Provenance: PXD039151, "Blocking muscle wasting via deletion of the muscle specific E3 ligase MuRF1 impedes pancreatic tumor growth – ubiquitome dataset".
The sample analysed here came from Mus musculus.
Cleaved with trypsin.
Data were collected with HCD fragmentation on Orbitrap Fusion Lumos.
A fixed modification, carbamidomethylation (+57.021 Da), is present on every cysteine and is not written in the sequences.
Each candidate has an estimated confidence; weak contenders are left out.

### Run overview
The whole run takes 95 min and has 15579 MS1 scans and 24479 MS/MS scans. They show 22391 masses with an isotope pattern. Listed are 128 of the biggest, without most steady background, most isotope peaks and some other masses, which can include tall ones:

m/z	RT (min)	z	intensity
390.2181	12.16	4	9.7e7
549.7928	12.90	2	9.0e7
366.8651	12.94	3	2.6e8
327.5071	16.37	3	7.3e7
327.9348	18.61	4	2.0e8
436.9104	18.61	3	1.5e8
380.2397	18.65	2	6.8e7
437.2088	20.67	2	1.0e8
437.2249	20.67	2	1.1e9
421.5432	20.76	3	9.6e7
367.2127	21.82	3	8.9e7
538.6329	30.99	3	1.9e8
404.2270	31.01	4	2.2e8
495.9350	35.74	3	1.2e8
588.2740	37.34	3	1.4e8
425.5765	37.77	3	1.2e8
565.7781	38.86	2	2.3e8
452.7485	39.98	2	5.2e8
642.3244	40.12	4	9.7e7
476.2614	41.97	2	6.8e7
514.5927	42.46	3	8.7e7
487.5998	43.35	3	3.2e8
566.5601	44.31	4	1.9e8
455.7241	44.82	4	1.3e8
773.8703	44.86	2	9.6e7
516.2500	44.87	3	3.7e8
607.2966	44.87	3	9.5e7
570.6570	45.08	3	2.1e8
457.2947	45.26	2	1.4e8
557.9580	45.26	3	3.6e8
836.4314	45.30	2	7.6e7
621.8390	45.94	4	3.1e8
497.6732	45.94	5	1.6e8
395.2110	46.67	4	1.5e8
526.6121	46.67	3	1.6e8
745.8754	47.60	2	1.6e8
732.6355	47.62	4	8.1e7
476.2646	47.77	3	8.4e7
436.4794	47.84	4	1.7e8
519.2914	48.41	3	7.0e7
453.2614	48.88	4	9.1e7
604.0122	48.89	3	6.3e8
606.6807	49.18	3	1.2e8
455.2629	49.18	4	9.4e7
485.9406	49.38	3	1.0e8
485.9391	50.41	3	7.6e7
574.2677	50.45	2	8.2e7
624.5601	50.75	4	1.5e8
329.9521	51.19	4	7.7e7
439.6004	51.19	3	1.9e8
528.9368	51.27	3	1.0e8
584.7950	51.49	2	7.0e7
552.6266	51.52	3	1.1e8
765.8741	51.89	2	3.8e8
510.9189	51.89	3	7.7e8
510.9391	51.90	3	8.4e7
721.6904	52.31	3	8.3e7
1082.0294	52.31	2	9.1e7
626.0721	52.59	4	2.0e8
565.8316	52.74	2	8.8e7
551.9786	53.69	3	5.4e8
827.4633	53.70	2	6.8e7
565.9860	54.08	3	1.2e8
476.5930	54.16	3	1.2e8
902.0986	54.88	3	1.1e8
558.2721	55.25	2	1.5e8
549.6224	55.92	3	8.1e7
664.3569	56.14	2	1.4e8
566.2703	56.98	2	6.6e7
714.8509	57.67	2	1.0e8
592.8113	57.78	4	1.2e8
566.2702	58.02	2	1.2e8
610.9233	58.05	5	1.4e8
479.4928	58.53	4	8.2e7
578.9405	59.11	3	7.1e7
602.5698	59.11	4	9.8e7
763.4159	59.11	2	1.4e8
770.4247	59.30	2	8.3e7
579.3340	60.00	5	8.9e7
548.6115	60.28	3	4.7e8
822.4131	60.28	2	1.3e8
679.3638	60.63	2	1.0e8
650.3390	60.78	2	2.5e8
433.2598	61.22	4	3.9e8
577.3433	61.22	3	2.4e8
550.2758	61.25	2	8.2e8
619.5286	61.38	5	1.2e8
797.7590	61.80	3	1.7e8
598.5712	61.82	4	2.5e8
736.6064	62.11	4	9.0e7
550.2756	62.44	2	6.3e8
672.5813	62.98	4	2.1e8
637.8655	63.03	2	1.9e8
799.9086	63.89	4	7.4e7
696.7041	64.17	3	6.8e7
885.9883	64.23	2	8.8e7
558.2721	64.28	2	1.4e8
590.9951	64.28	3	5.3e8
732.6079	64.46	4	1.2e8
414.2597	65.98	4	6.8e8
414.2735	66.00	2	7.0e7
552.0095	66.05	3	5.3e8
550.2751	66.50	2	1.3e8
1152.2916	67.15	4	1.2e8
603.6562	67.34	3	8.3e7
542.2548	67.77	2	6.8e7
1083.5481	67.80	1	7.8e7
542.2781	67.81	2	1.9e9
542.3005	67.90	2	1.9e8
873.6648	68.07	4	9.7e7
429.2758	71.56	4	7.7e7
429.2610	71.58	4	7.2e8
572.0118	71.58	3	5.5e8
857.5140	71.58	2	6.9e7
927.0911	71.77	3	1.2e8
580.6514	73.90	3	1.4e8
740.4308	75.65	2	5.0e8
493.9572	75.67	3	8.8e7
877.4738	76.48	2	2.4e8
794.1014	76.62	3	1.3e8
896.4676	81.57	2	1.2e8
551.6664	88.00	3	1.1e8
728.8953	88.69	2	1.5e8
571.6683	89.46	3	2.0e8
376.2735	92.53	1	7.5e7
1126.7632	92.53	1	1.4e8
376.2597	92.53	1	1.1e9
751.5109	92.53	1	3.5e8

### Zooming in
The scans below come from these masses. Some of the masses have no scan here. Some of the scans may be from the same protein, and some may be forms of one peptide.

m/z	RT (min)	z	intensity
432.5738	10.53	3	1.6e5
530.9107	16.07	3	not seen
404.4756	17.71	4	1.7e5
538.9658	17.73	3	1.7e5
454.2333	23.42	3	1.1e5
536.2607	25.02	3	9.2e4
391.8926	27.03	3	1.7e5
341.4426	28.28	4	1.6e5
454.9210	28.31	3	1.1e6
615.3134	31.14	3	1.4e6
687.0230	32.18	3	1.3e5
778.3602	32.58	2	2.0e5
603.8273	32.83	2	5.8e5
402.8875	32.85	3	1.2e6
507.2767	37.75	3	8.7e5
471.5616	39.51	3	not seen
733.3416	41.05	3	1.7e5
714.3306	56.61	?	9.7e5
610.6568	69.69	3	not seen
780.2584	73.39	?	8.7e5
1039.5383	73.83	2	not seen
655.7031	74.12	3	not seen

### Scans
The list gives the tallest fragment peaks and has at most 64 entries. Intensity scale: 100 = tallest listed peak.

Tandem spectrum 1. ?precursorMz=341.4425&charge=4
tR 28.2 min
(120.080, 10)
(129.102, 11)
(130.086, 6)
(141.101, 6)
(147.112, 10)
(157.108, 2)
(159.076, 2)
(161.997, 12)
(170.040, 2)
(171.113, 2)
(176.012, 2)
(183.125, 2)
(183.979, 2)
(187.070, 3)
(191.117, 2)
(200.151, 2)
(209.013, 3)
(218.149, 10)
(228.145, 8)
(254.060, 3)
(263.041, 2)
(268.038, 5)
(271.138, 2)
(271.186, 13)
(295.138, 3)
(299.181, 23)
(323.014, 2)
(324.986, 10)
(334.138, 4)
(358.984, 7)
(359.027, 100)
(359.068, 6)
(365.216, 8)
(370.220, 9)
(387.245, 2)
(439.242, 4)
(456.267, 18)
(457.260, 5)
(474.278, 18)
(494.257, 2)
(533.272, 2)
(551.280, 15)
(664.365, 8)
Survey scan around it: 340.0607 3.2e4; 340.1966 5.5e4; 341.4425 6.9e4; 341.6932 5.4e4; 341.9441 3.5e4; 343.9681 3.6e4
Sequences that fit:
  RAAASK[GG]LGEFAK - near certain
From: Serine/threonine-protein phosphatase 2A 65 kDa regulatory subunit A alpha isoform (Ppp2r1a, Q76MZ3) (or a close relative)
Fragment matches: immonium F 120.080, y1-H2O 129.102, y1-NH3 130.086, y1 147.112, a2 200.151, y2 218.149, b2 228.145, a3 271.186, b3 299.181, int(GEF) 334.138, y3 365.216, b4 370.220, b5-H2O 439.242, y4 494.257, y5-H2O 533.272, y5 551.280, y6 664.365

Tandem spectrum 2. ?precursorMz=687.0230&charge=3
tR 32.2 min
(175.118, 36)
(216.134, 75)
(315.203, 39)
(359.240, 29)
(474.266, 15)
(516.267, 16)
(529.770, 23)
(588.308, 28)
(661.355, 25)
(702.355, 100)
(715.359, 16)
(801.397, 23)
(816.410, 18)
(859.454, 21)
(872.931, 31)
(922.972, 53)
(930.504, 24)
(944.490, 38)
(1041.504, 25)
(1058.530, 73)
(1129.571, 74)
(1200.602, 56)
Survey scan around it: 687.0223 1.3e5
Sequences that fit:
  SKVSDLTQAANK[GG]NNDALR - near certain
From: Desmin (Des, P31001)
Fragment matches: y1 175.118, b2 216.134, b3 315.203, y3 359.240, y4 474.266, y8 2+ 529.770, y5 588.308, y6 702.355, y12 2+ 715.359, b8 859.454, y15 2+ 872.931, y7 944.490, y8-NH3 1041.504, y8 1058.530, y9 1129.571, y10 1200.602

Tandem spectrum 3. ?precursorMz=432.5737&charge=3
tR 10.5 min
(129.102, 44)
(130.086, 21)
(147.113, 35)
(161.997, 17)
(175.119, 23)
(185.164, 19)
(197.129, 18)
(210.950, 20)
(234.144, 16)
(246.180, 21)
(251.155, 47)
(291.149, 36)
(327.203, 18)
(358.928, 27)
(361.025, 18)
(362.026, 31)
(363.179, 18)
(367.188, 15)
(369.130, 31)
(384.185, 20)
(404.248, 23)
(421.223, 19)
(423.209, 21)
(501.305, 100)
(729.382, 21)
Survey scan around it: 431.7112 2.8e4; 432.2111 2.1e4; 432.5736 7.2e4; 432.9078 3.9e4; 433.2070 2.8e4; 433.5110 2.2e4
Sequences that fit:
  KTHVTNNPGTVK - very likely
From: PDZ and LIM domain 5 (Pdlim5, Q9CRA2)
Fragment matches: y1-H2O 129.102, y1-NH3 130.086, y1 147.113, y2 246.180, y5 2+ 251.155, y4 404.248, y5 501.305, y7 729.382

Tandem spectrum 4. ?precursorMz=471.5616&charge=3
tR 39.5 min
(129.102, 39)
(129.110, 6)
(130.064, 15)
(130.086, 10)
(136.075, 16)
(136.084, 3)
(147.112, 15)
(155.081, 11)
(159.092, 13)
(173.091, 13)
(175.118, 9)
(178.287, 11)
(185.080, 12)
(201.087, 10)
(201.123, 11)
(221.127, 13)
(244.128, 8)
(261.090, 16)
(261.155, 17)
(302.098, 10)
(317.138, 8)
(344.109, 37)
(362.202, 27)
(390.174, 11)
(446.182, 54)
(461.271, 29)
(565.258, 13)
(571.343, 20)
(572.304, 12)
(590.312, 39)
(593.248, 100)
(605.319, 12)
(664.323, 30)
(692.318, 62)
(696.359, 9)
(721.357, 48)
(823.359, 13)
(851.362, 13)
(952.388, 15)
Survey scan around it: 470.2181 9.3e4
Sequences that fit:
  RCEFVMEVTNK - near certain
From: UTP--glucose-1-phosphate uridylyltransferase (Ugp2, Q91ZJ5)
Fragment matches: y1-H2O 129.102, y1-NH3 130.086, y1 147.112, y3-NH3 2+ 173.091, int(VT) 201.123, y2-NH3 244.128, int(ME) 261.090, y2 261.155, b2 317.138, y3 362.202, b3 446.182, y4 461.271, a4 565.258, y5-H2O 572.304, y5 590.312, b4 593.248, a5 664.323, b5 692.318, y6 721.357, b6 823.359, b7 952.388

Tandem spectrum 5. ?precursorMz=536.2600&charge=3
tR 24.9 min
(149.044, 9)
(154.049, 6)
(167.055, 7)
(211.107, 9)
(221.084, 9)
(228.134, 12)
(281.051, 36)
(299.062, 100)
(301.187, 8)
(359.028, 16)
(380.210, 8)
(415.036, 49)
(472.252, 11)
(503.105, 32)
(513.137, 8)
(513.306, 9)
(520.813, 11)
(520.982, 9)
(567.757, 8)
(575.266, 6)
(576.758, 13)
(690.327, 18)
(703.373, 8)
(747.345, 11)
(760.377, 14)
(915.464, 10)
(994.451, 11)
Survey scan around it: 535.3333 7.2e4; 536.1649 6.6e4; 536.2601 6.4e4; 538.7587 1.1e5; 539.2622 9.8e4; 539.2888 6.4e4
Sequences that fit:
  LNGGLGTSM[Oxidation]GCK[GG]GPK - very likely
From: UTP--glucose-1-phosphate uridylyltransferase (Ugp2, Q91ZJ5)
Fragment matches: b2-NH3 211.107, b2 228.134, y3 301.187, y10-H2O 2+ 567.757, y10 2+ 576.758, y13 2+ 690.327, y14 2+ 747.345, y6 760.377, y8 994.451

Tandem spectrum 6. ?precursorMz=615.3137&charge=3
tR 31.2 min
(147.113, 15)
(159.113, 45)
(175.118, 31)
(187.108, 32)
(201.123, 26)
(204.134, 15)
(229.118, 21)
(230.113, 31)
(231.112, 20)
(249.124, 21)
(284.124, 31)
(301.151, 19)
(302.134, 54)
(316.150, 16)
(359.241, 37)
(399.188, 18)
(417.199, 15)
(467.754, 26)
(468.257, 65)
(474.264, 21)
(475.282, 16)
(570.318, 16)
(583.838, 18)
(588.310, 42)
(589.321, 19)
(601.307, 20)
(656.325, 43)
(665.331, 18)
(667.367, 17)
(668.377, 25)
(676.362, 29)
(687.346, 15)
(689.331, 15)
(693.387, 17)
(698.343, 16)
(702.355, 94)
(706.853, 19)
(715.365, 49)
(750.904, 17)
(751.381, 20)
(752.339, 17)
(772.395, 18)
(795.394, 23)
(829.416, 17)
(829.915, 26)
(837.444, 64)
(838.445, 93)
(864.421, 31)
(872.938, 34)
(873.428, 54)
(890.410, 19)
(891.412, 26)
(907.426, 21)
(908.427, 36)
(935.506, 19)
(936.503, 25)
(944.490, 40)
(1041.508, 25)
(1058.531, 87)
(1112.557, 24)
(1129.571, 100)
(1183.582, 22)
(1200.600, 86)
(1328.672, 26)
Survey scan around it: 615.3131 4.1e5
Against scan 2, the neutral mass is about 215.13 Da lighter. The peaks in common include that scan's y4, y5, y6, y7, y8, y9, y10 and y15 2+.
Sequences that fit:
  VSDLTQAANK[GG]NNDALR - near certain
From: Desmin (Des, P31001)
Fragment matches: a2 159.113, y1 175.118, b2 187.108, int(DL-CO) 201.123, int(DL) 229.118, int(TQ) 230.113, b3-H2O 284.124, int(TQA) 301.151, b3 302.134, int(SDL) 316.150, y3 359.241, int(SDLT) 417.199, y4 474.264, y5 588.310, y11-NH3 2+ 656.325, b7-NH3 698.343, y6 702.355, y12-NH3 2+ 706.853, b7 715.365, y14 2+ 829.416, y14 2+ M+1 829.915, y15-NH3 2+ 864.421, y15 2+ 872.938, y7 944.490, y8-NH3 1041.508, y8 1058.531, y9-NH3 1112.557, y9 1129.571, y10-NH3 1183.582, y10 1200.600, y11 1328.672

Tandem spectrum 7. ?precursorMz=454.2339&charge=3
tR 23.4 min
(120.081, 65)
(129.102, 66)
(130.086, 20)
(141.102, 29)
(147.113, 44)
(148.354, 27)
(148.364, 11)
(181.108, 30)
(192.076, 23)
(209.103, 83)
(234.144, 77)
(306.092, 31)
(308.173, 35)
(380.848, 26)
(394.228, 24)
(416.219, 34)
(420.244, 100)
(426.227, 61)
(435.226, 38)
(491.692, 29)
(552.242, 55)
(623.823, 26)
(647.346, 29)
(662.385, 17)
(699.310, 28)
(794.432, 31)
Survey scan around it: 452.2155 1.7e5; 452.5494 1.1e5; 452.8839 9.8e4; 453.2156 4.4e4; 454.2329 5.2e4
Sequences that fit:
  AHVDEFK[GG]SVSK - near certain
From: UTP--glucose-1-phosphate uridylyltransferase (Ugp2, Q91ZJ5)
Fragment matches: immonium F 120.081, y1-H2O 129.102, y1-NH3 130.086, y1 147.113, a2 181.108, b2 209.103, y2 234.144, b3 308.173, y4 420.244, b5 552.242, y5 662.385, b6 699.310

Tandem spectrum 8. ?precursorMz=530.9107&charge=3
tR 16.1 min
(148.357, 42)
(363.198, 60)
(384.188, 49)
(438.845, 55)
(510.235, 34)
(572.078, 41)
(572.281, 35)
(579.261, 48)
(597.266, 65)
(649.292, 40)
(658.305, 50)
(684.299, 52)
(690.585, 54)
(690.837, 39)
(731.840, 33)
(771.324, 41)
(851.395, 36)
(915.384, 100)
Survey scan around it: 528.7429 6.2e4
Sequences that fit:
  AGFGTK[GG]GSSSSM[Oxidation]TSR - near certain
From: Desmin (Des, P31001)
Fragment matches: y3 363.198, y4 510.235, y10 2+ 579.261, y5 597.266, y12-H2O 2+ 649.292, y12 2+ 658.305, y6 684.299, y13 2+ 731.840, y7 771.324, y9 915.384

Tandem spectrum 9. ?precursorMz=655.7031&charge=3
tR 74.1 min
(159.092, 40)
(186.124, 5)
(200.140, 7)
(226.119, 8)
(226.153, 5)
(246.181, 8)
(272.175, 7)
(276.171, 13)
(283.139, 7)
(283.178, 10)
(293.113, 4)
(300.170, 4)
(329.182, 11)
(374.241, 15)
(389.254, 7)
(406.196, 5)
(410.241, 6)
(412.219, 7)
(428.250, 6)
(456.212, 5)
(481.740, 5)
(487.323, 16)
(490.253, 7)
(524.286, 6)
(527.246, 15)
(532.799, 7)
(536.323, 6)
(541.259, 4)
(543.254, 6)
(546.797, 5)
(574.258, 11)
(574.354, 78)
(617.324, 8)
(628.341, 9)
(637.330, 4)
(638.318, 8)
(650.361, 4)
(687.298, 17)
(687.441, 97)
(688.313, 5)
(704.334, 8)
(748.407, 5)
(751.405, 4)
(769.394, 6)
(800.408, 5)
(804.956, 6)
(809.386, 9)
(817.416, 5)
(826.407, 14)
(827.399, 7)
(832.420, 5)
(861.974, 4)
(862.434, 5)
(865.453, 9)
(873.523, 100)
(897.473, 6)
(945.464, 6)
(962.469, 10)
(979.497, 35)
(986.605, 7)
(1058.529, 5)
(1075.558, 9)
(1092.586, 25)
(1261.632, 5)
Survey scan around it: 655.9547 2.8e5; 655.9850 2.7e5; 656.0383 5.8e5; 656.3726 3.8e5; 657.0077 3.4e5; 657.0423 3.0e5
Sequences that fit:
  FKIFNTNNLWISLGAVK - near certain
From: UTP--glucose-1-phosphate uridylyltransferase (Ugp2, Q91ZJ5)
Fragment matches: immonium W 159.092, b3-H2O 2+ 186.124, y2 246.181, int(LW-CO) 272.175, b2 276.171, int(LW) 300.170, int(SLGA) 329.182, y4 374.241, b3 389.254, b8-NH3 2+ 481.740, y5 487.323, b8 2+ 490.253, b4 536.323, b9 2+ 546.797, y6 574.354, b5 650.361, y7 687.441, b6 751.405, b7 865.453, y8 873.523, b8-NH3 962.469, b8 979.497, y9 986.605, b9-NH3 1075.558, b9 1092.586, b10-NH3 1261.632

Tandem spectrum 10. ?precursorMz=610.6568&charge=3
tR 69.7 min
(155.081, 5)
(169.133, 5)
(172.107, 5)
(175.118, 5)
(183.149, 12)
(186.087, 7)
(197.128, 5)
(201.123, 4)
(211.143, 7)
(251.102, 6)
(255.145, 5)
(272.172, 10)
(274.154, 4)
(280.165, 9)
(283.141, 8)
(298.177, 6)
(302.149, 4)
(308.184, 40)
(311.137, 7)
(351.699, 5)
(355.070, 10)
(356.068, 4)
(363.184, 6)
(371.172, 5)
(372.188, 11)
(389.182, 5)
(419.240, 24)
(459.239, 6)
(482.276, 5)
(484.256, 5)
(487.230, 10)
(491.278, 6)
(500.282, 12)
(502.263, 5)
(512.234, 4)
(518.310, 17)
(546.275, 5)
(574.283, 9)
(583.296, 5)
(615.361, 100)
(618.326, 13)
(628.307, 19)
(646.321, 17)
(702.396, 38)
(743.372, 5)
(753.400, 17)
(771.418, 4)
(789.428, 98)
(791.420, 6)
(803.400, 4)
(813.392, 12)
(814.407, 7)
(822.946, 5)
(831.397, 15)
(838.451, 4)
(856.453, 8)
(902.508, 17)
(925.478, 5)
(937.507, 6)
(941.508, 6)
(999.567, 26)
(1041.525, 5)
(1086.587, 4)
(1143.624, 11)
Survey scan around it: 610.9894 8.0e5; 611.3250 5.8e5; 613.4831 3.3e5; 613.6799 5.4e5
Sequences that fit:
  GGAPGFSLGSPLSSPVFPR - near certain
From: Desmin (Des, P31001)
Fragment matches: int(PG) 155.081, int(PV-CO) 169.133, y1 175.118, int(PL-CO) 183.149, b3 186.087, int(PV) 197.128, int(SL) 201.123, int(PL) 211.143, y2-NH3 255.145, y2 272.172, int(SPL-H2O) 280.165, b4 283.141, int(SPL) 298.177, int(PGF) 302.149, y5 2+ 308.184, y6 2+ 351.699, int(PGFS) 389.182, y3 419.240, b6 487.230, y9-H2O 2+ 491.278, y9 2+ 500.282, int(PGFSL) 502.263, y4 518.310, y5 615.361, y6 702.396, y7-H2O 771.418, y7 789.428, a10 803.400, b10-H2O 813.392, y16 2+ 822.946, b10 831.397, y8 902.508, y9 999.567, b12 1041.525, y10 1086.587, y11 1143.624

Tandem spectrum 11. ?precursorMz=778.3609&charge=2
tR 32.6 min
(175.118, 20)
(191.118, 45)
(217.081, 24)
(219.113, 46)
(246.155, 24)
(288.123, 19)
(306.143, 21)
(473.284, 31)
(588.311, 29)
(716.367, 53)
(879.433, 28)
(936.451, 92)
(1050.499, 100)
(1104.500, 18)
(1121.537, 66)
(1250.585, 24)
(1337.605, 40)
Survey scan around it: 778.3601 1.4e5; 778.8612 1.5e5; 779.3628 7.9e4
Sequences that fit:
  FASEANGYQDNIAR - near certain
From: Desmin (Des, P31001)
Fragment matches: y1 175.118, a2 191.118, int(SE) 217.081, b2 219.113, y2 246.155, b3 306.143, y4 473.284, y5 588.311, y6 716.367, y7 879.433, y8 936.451, y9 1050.499, y10-NH3 1104.500, y10 1121.537, y11 1250.585, y12 1337.605

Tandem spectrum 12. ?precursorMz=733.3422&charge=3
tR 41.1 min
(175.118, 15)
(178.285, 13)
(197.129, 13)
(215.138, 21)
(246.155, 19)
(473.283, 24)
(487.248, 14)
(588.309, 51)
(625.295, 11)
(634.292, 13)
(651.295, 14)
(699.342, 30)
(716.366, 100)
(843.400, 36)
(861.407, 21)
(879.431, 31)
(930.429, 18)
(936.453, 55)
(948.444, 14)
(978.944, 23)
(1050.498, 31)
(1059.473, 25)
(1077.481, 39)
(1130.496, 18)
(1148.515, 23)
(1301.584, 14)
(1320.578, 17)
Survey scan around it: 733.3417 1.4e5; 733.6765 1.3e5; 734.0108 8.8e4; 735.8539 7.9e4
Against scan 11, the neutral mass is about 642.30 Da heavier. Recurring here: scan 11's y1, y2, y4, y5, y6, y7, y8 and y9. Shifted by that mass: scan 11's b2 to 861.407 (b7 here), b3 to 948.444 (b8 here).
Sequences that fit:
  ELEDRFASEANGYQDNIAR - near certain
From: Desmin (Des, P31001)
Fragment matches: y1 175.118, a2 215.138, y2 246.155, y4 473.283, y5 588.309, b5-H2O 625.295, b12-H2O 2+ 651.295, y6-NH3 699.342, y6 716.366, b7-H2O 843.400, b7 861.407, y7 879.431, b8-H2O 930.429, y8 936.453, b8 948.444, y9 1050.498, b9-H2O 1059.473, b9 1077.481, b10-H2O 1130.496, b10 1148.515, b12-H2O 1301.584, y12-NH3 1320.578

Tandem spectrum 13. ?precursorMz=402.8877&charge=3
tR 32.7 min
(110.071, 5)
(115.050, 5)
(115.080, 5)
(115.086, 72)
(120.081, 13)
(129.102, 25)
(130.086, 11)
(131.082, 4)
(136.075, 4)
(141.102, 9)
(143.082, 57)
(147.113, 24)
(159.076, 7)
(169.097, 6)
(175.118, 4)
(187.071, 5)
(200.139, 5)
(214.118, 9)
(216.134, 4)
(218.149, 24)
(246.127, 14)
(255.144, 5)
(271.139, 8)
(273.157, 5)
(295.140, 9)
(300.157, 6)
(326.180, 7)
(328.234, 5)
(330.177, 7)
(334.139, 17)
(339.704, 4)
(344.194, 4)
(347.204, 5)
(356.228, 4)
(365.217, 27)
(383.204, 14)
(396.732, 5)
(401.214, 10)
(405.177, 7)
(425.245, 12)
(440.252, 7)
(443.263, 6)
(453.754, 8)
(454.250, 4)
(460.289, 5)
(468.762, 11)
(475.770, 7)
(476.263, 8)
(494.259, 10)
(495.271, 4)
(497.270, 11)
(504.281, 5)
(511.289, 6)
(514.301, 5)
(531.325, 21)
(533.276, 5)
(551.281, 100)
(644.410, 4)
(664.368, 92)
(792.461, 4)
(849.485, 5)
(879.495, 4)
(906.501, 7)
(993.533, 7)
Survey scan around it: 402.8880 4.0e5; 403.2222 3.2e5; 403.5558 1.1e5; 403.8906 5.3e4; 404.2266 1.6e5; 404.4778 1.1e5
Against scan 1, this peptide measures about 156.10 Da lighter. The peaks in common include that scan's y1, y2, y3, y4, y5 and y6. Shifted by that mass: that scan's b3 to 143.082 (b2 here), b4 to 214.118 (b3 here).
Sequences that fit:
  AAASK[GG]LGEFAK - near certain
From: Serine/threonine-protein phosphatase 2A 65 kDa regulatory subunit A alpha isoform (Ppp2r1a, Q76MZ3) (or a close relative)
Fragment matches: a2 115.086, immonium F 120.081, y1-H2O 129.102, y1-NH3 130.086, int(AS-CO) 131.082, b2 143.082, y1 147.113, int(AS) 159.076, int(GE) 187.071, y2-H2O 200.139, b3 214.118, y2 218.149, int(LGE) 300.157, int(K[GG]L-CO) 328.234, int(SK[GG]) 330.177, int(GEF) 334.139, int(K[GG]L) 356.228, y3 365.217, int(ASK[GG]-H2O) 383.204, int(ASK[GG]) 401.214, int(GEFA) 405.177, int(SK[GG]L) 443.263, y7 2+ 453.754, y4 494.259, y8 2+ 497.270, y5-H2O 533.276, y5 551.281, y6 664.368, y7 906.501, y8 993.533
Likely interfering peptide: CLALATR (2+), giving y1 175.118, y3 347.204, y4 460.289, y5 531.325, y6 644.410

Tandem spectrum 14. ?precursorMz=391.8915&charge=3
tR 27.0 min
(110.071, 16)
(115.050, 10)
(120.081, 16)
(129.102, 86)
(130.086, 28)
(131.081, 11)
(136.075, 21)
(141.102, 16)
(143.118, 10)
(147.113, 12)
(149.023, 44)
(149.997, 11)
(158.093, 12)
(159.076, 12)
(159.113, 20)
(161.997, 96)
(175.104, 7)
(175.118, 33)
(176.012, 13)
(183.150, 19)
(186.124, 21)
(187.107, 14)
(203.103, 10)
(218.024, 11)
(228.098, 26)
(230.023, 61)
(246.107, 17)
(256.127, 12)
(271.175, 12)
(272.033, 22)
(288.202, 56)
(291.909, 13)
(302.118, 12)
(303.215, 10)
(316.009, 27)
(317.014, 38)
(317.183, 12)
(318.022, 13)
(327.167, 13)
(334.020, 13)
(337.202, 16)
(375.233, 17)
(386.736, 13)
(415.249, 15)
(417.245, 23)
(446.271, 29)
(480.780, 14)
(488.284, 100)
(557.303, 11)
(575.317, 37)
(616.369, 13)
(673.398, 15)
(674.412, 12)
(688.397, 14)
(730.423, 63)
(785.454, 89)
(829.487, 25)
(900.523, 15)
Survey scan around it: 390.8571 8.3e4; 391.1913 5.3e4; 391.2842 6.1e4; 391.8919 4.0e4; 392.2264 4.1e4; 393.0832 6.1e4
Sequences that fit:
  VSSAVK[GG]AELR - near certain
From: Serine/threonine-protein phosphatase 2A 65 kDa regulatory subunit A alpha isoform (Ppp2r1a, Q76MZ3)
Fragment matches: y1-NH3 158.093, a2 159.113, y1 175.118, b2 187.107, int(SSA-H2O) 228.098, int(SSA) 246.107, b3-H2O 256.127, y2-NH3 271.175, y2 288.202, b4-H2O 327.167, y6 2+ 415.249, y3 417.245, y4 488.284, y5 730.423, y6 829.487, y7 900.523
Likely interfering peptide: TTGKPIEASIR (3+), giving b2 203.103, y3 375.233, y4 446.271, y5 575.317, y6 688.397, y7 785.454

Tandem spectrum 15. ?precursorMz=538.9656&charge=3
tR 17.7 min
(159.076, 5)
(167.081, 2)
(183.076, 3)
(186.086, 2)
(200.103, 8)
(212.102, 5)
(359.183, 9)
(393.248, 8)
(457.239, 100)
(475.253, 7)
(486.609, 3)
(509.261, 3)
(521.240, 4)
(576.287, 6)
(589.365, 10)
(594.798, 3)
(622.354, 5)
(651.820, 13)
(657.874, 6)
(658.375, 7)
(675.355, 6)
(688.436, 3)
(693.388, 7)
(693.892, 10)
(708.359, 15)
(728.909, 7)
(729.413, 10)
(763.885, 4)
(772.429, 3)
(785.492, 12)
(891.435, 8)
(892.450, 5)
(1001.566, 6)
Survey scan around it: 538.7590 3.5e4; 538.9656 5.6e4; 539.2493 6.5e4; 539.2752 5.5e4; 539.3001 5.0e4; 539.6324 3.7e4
Sequences that fit:
  ASAAAK[GG]SEPVSVQKK - near certain
From: PDZ and LIM domain 5 (Pdlim5, Q9CRA2)
Fragment matches: b2 159.076, b3-H2O 212.102, y7 2+ 393.248, y5 589.365, y10 2+ 622.354, y11 2+ 657.874, y11 2+ M+1 658.375, y6 688.436, y12 2+ 693.388, y12 2+ M+1 693.892, y13 2+ 728.909, y13 2+ M+1 729.413, y14 2+ 772.429, y7 785.492, y9 1001.566

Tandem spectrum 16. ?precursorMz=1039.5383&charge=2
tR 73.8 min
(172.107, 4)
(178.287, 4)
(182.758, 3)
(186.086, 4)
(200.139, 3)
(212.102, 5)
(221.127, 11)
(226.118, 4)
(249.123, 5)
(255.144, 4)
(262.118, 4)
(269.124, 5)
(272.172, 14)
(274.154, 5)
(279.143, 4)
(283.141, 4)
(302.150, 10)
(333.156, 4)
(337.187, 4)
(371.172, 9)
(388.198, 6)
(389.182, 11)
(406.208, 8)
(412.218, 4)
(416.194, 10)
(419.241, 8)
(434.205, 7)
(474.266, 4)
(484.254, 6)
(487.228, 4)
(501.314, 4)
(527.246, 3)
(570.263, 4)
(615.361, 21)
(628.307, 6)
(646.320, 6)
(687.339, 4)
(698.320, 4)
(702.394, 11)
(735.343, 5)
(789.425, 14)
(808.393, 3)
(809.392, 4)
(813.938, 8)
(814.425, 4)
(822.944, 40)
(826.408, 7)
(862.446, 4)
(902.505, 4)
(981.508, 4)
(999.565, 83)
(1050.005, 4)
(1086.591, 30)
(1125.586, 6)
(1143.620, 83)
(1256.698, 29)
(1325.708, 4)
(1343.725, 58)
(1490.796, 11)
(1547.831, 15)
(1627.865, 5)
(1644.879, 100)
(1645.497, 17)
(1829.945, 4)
Compared with scan 10, the neutral mass is about 248.11 Da heavier. The peaks in common include that scan's y5, y6, y7, y8, y9, y10, y11 and y16 2+. Moved by the same mass: that scan's b3 to 434.205 (b5 here), b6 to 735.343 (b8 here).
Sequences that fit:
  TFGGAPGFSLGSPLSSPVFPR - near certain
From: Desmin (Des, P31001)
Fragment matches: int(GGA) 186.086, a2 221.127, int(GAP) 226.118, b2 249.123, y2-NH3 255.144, int(FGG) 262.118, y2 272.172, int(GGAP) 283.141, int(PGF) 302.150, int(FGGA) 333.156, int(PGFS) 389.182, a5 406.208, b5-H2O 416.194, y3 419.241, b5 434.205, b7-H2O 570.263, y5 615.361, y6 702.394, b8 735.343, y7 789.425, y16-H2O 2+ 813.938, y16-NH3 2+ 814.425, y16 2+ 822.944, y8 902.505, y9 999.565, y10 1086.591, y11-H2O 1125.586, y11 1143.620, y12 1256.698, y13-H2O 1325.708, y13 1343.725, y14 1490.796, y15 1547.831, y16-NH3 1627.865, y16 1644.879, y19 1829.945

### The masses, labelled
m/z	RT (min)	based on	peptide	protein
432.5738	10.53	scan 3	KTHVTNNPGTVK	Pdlim5
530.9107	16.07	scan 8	AGFGTK[GG]GSSSSM[Oxidation]TSR	Des
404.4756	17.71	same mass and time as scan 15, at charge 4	ASAAAK[GG]SEPVSVQKK	Pdlim5
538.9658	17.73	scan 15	ASAAAK[GG]SEPVSVQKK	Pdlim5
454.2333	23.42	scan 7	AHVDEFK[GG]SVSK	Ugp2
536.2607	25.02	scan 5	LNGGLGTSM[Oxidation]GCK[GG]GPK	Ugp2
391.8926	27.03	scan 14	VSSAVK[GG]AELR	Ppp2r1a
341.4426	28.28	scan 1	RAAASK[GG]LGEFAK	Ppp2r1a (or a close relative)
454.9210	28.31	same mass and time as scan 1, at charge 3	RAAASK[GG]LGEFAK	Ppp2r1a (or a close relative)
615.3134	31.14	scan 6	VSDLTQAANK[GG]NNDALR	Des
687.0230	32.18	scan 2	SKVSDLTQAANK[GG]NNDALR	Des
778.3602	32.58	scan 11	FASEANGYQDNIAR	Des
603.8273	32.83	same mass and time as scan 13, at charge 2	AAASK[GG]LGEFAK	Ppp2r1a (or a close relative)
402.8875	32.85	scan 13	AAASK[GG]LGEFAK	Ppp2r1a (or a close relative)
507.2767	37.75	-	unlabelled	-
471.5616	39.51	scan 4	RCEFVMEVTNK	Ugp2
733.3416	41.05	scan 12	ELEDRFASEANGYQDNIAR	Des
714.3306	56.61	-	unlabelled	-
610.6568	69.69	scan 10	GGAPGFSLGSPLSSPVFPR	Des
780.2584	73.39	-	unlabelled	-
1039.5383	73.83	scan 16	TFGGAPGFSLGSPLSSPVFPR	Des
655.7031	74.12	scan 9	FKIFNTNNLWISLGAVK	Ugp2

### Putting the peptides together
- Scans 1, 13 and 14: 3 peptides of Serine/threonine-protein phosphatase 2A 65 kDa regulatory subunit A alpha isoform (Ppp2r1a, Q76MZ3). These scans cover residues 158-167 and 183-194 of its 589 residues. 2 of the peptides could also come from a close relative.
- Scans 2, 6, 8, 10, 11, 12 and 16: 7 peptides of Desmin (Des, P31001). These scans cover residues 17-52, 297-314 and 350-368 of its 469 residues.
- Scans 3 and 15: 2 peptides of PDZ and LIM domain 5 (Pdlim5, Q9CRA2). These scans cover residues 84-109 of its 214 residues.
- Scans 4, 5, 7 and 9: 4 peptides of UTP--glucose-1-phosphate uridylyltransferase (Ugp2, Q91ZJ5). These scans cover residues 113-127, 275-285 and 313-340 of its 508 residues.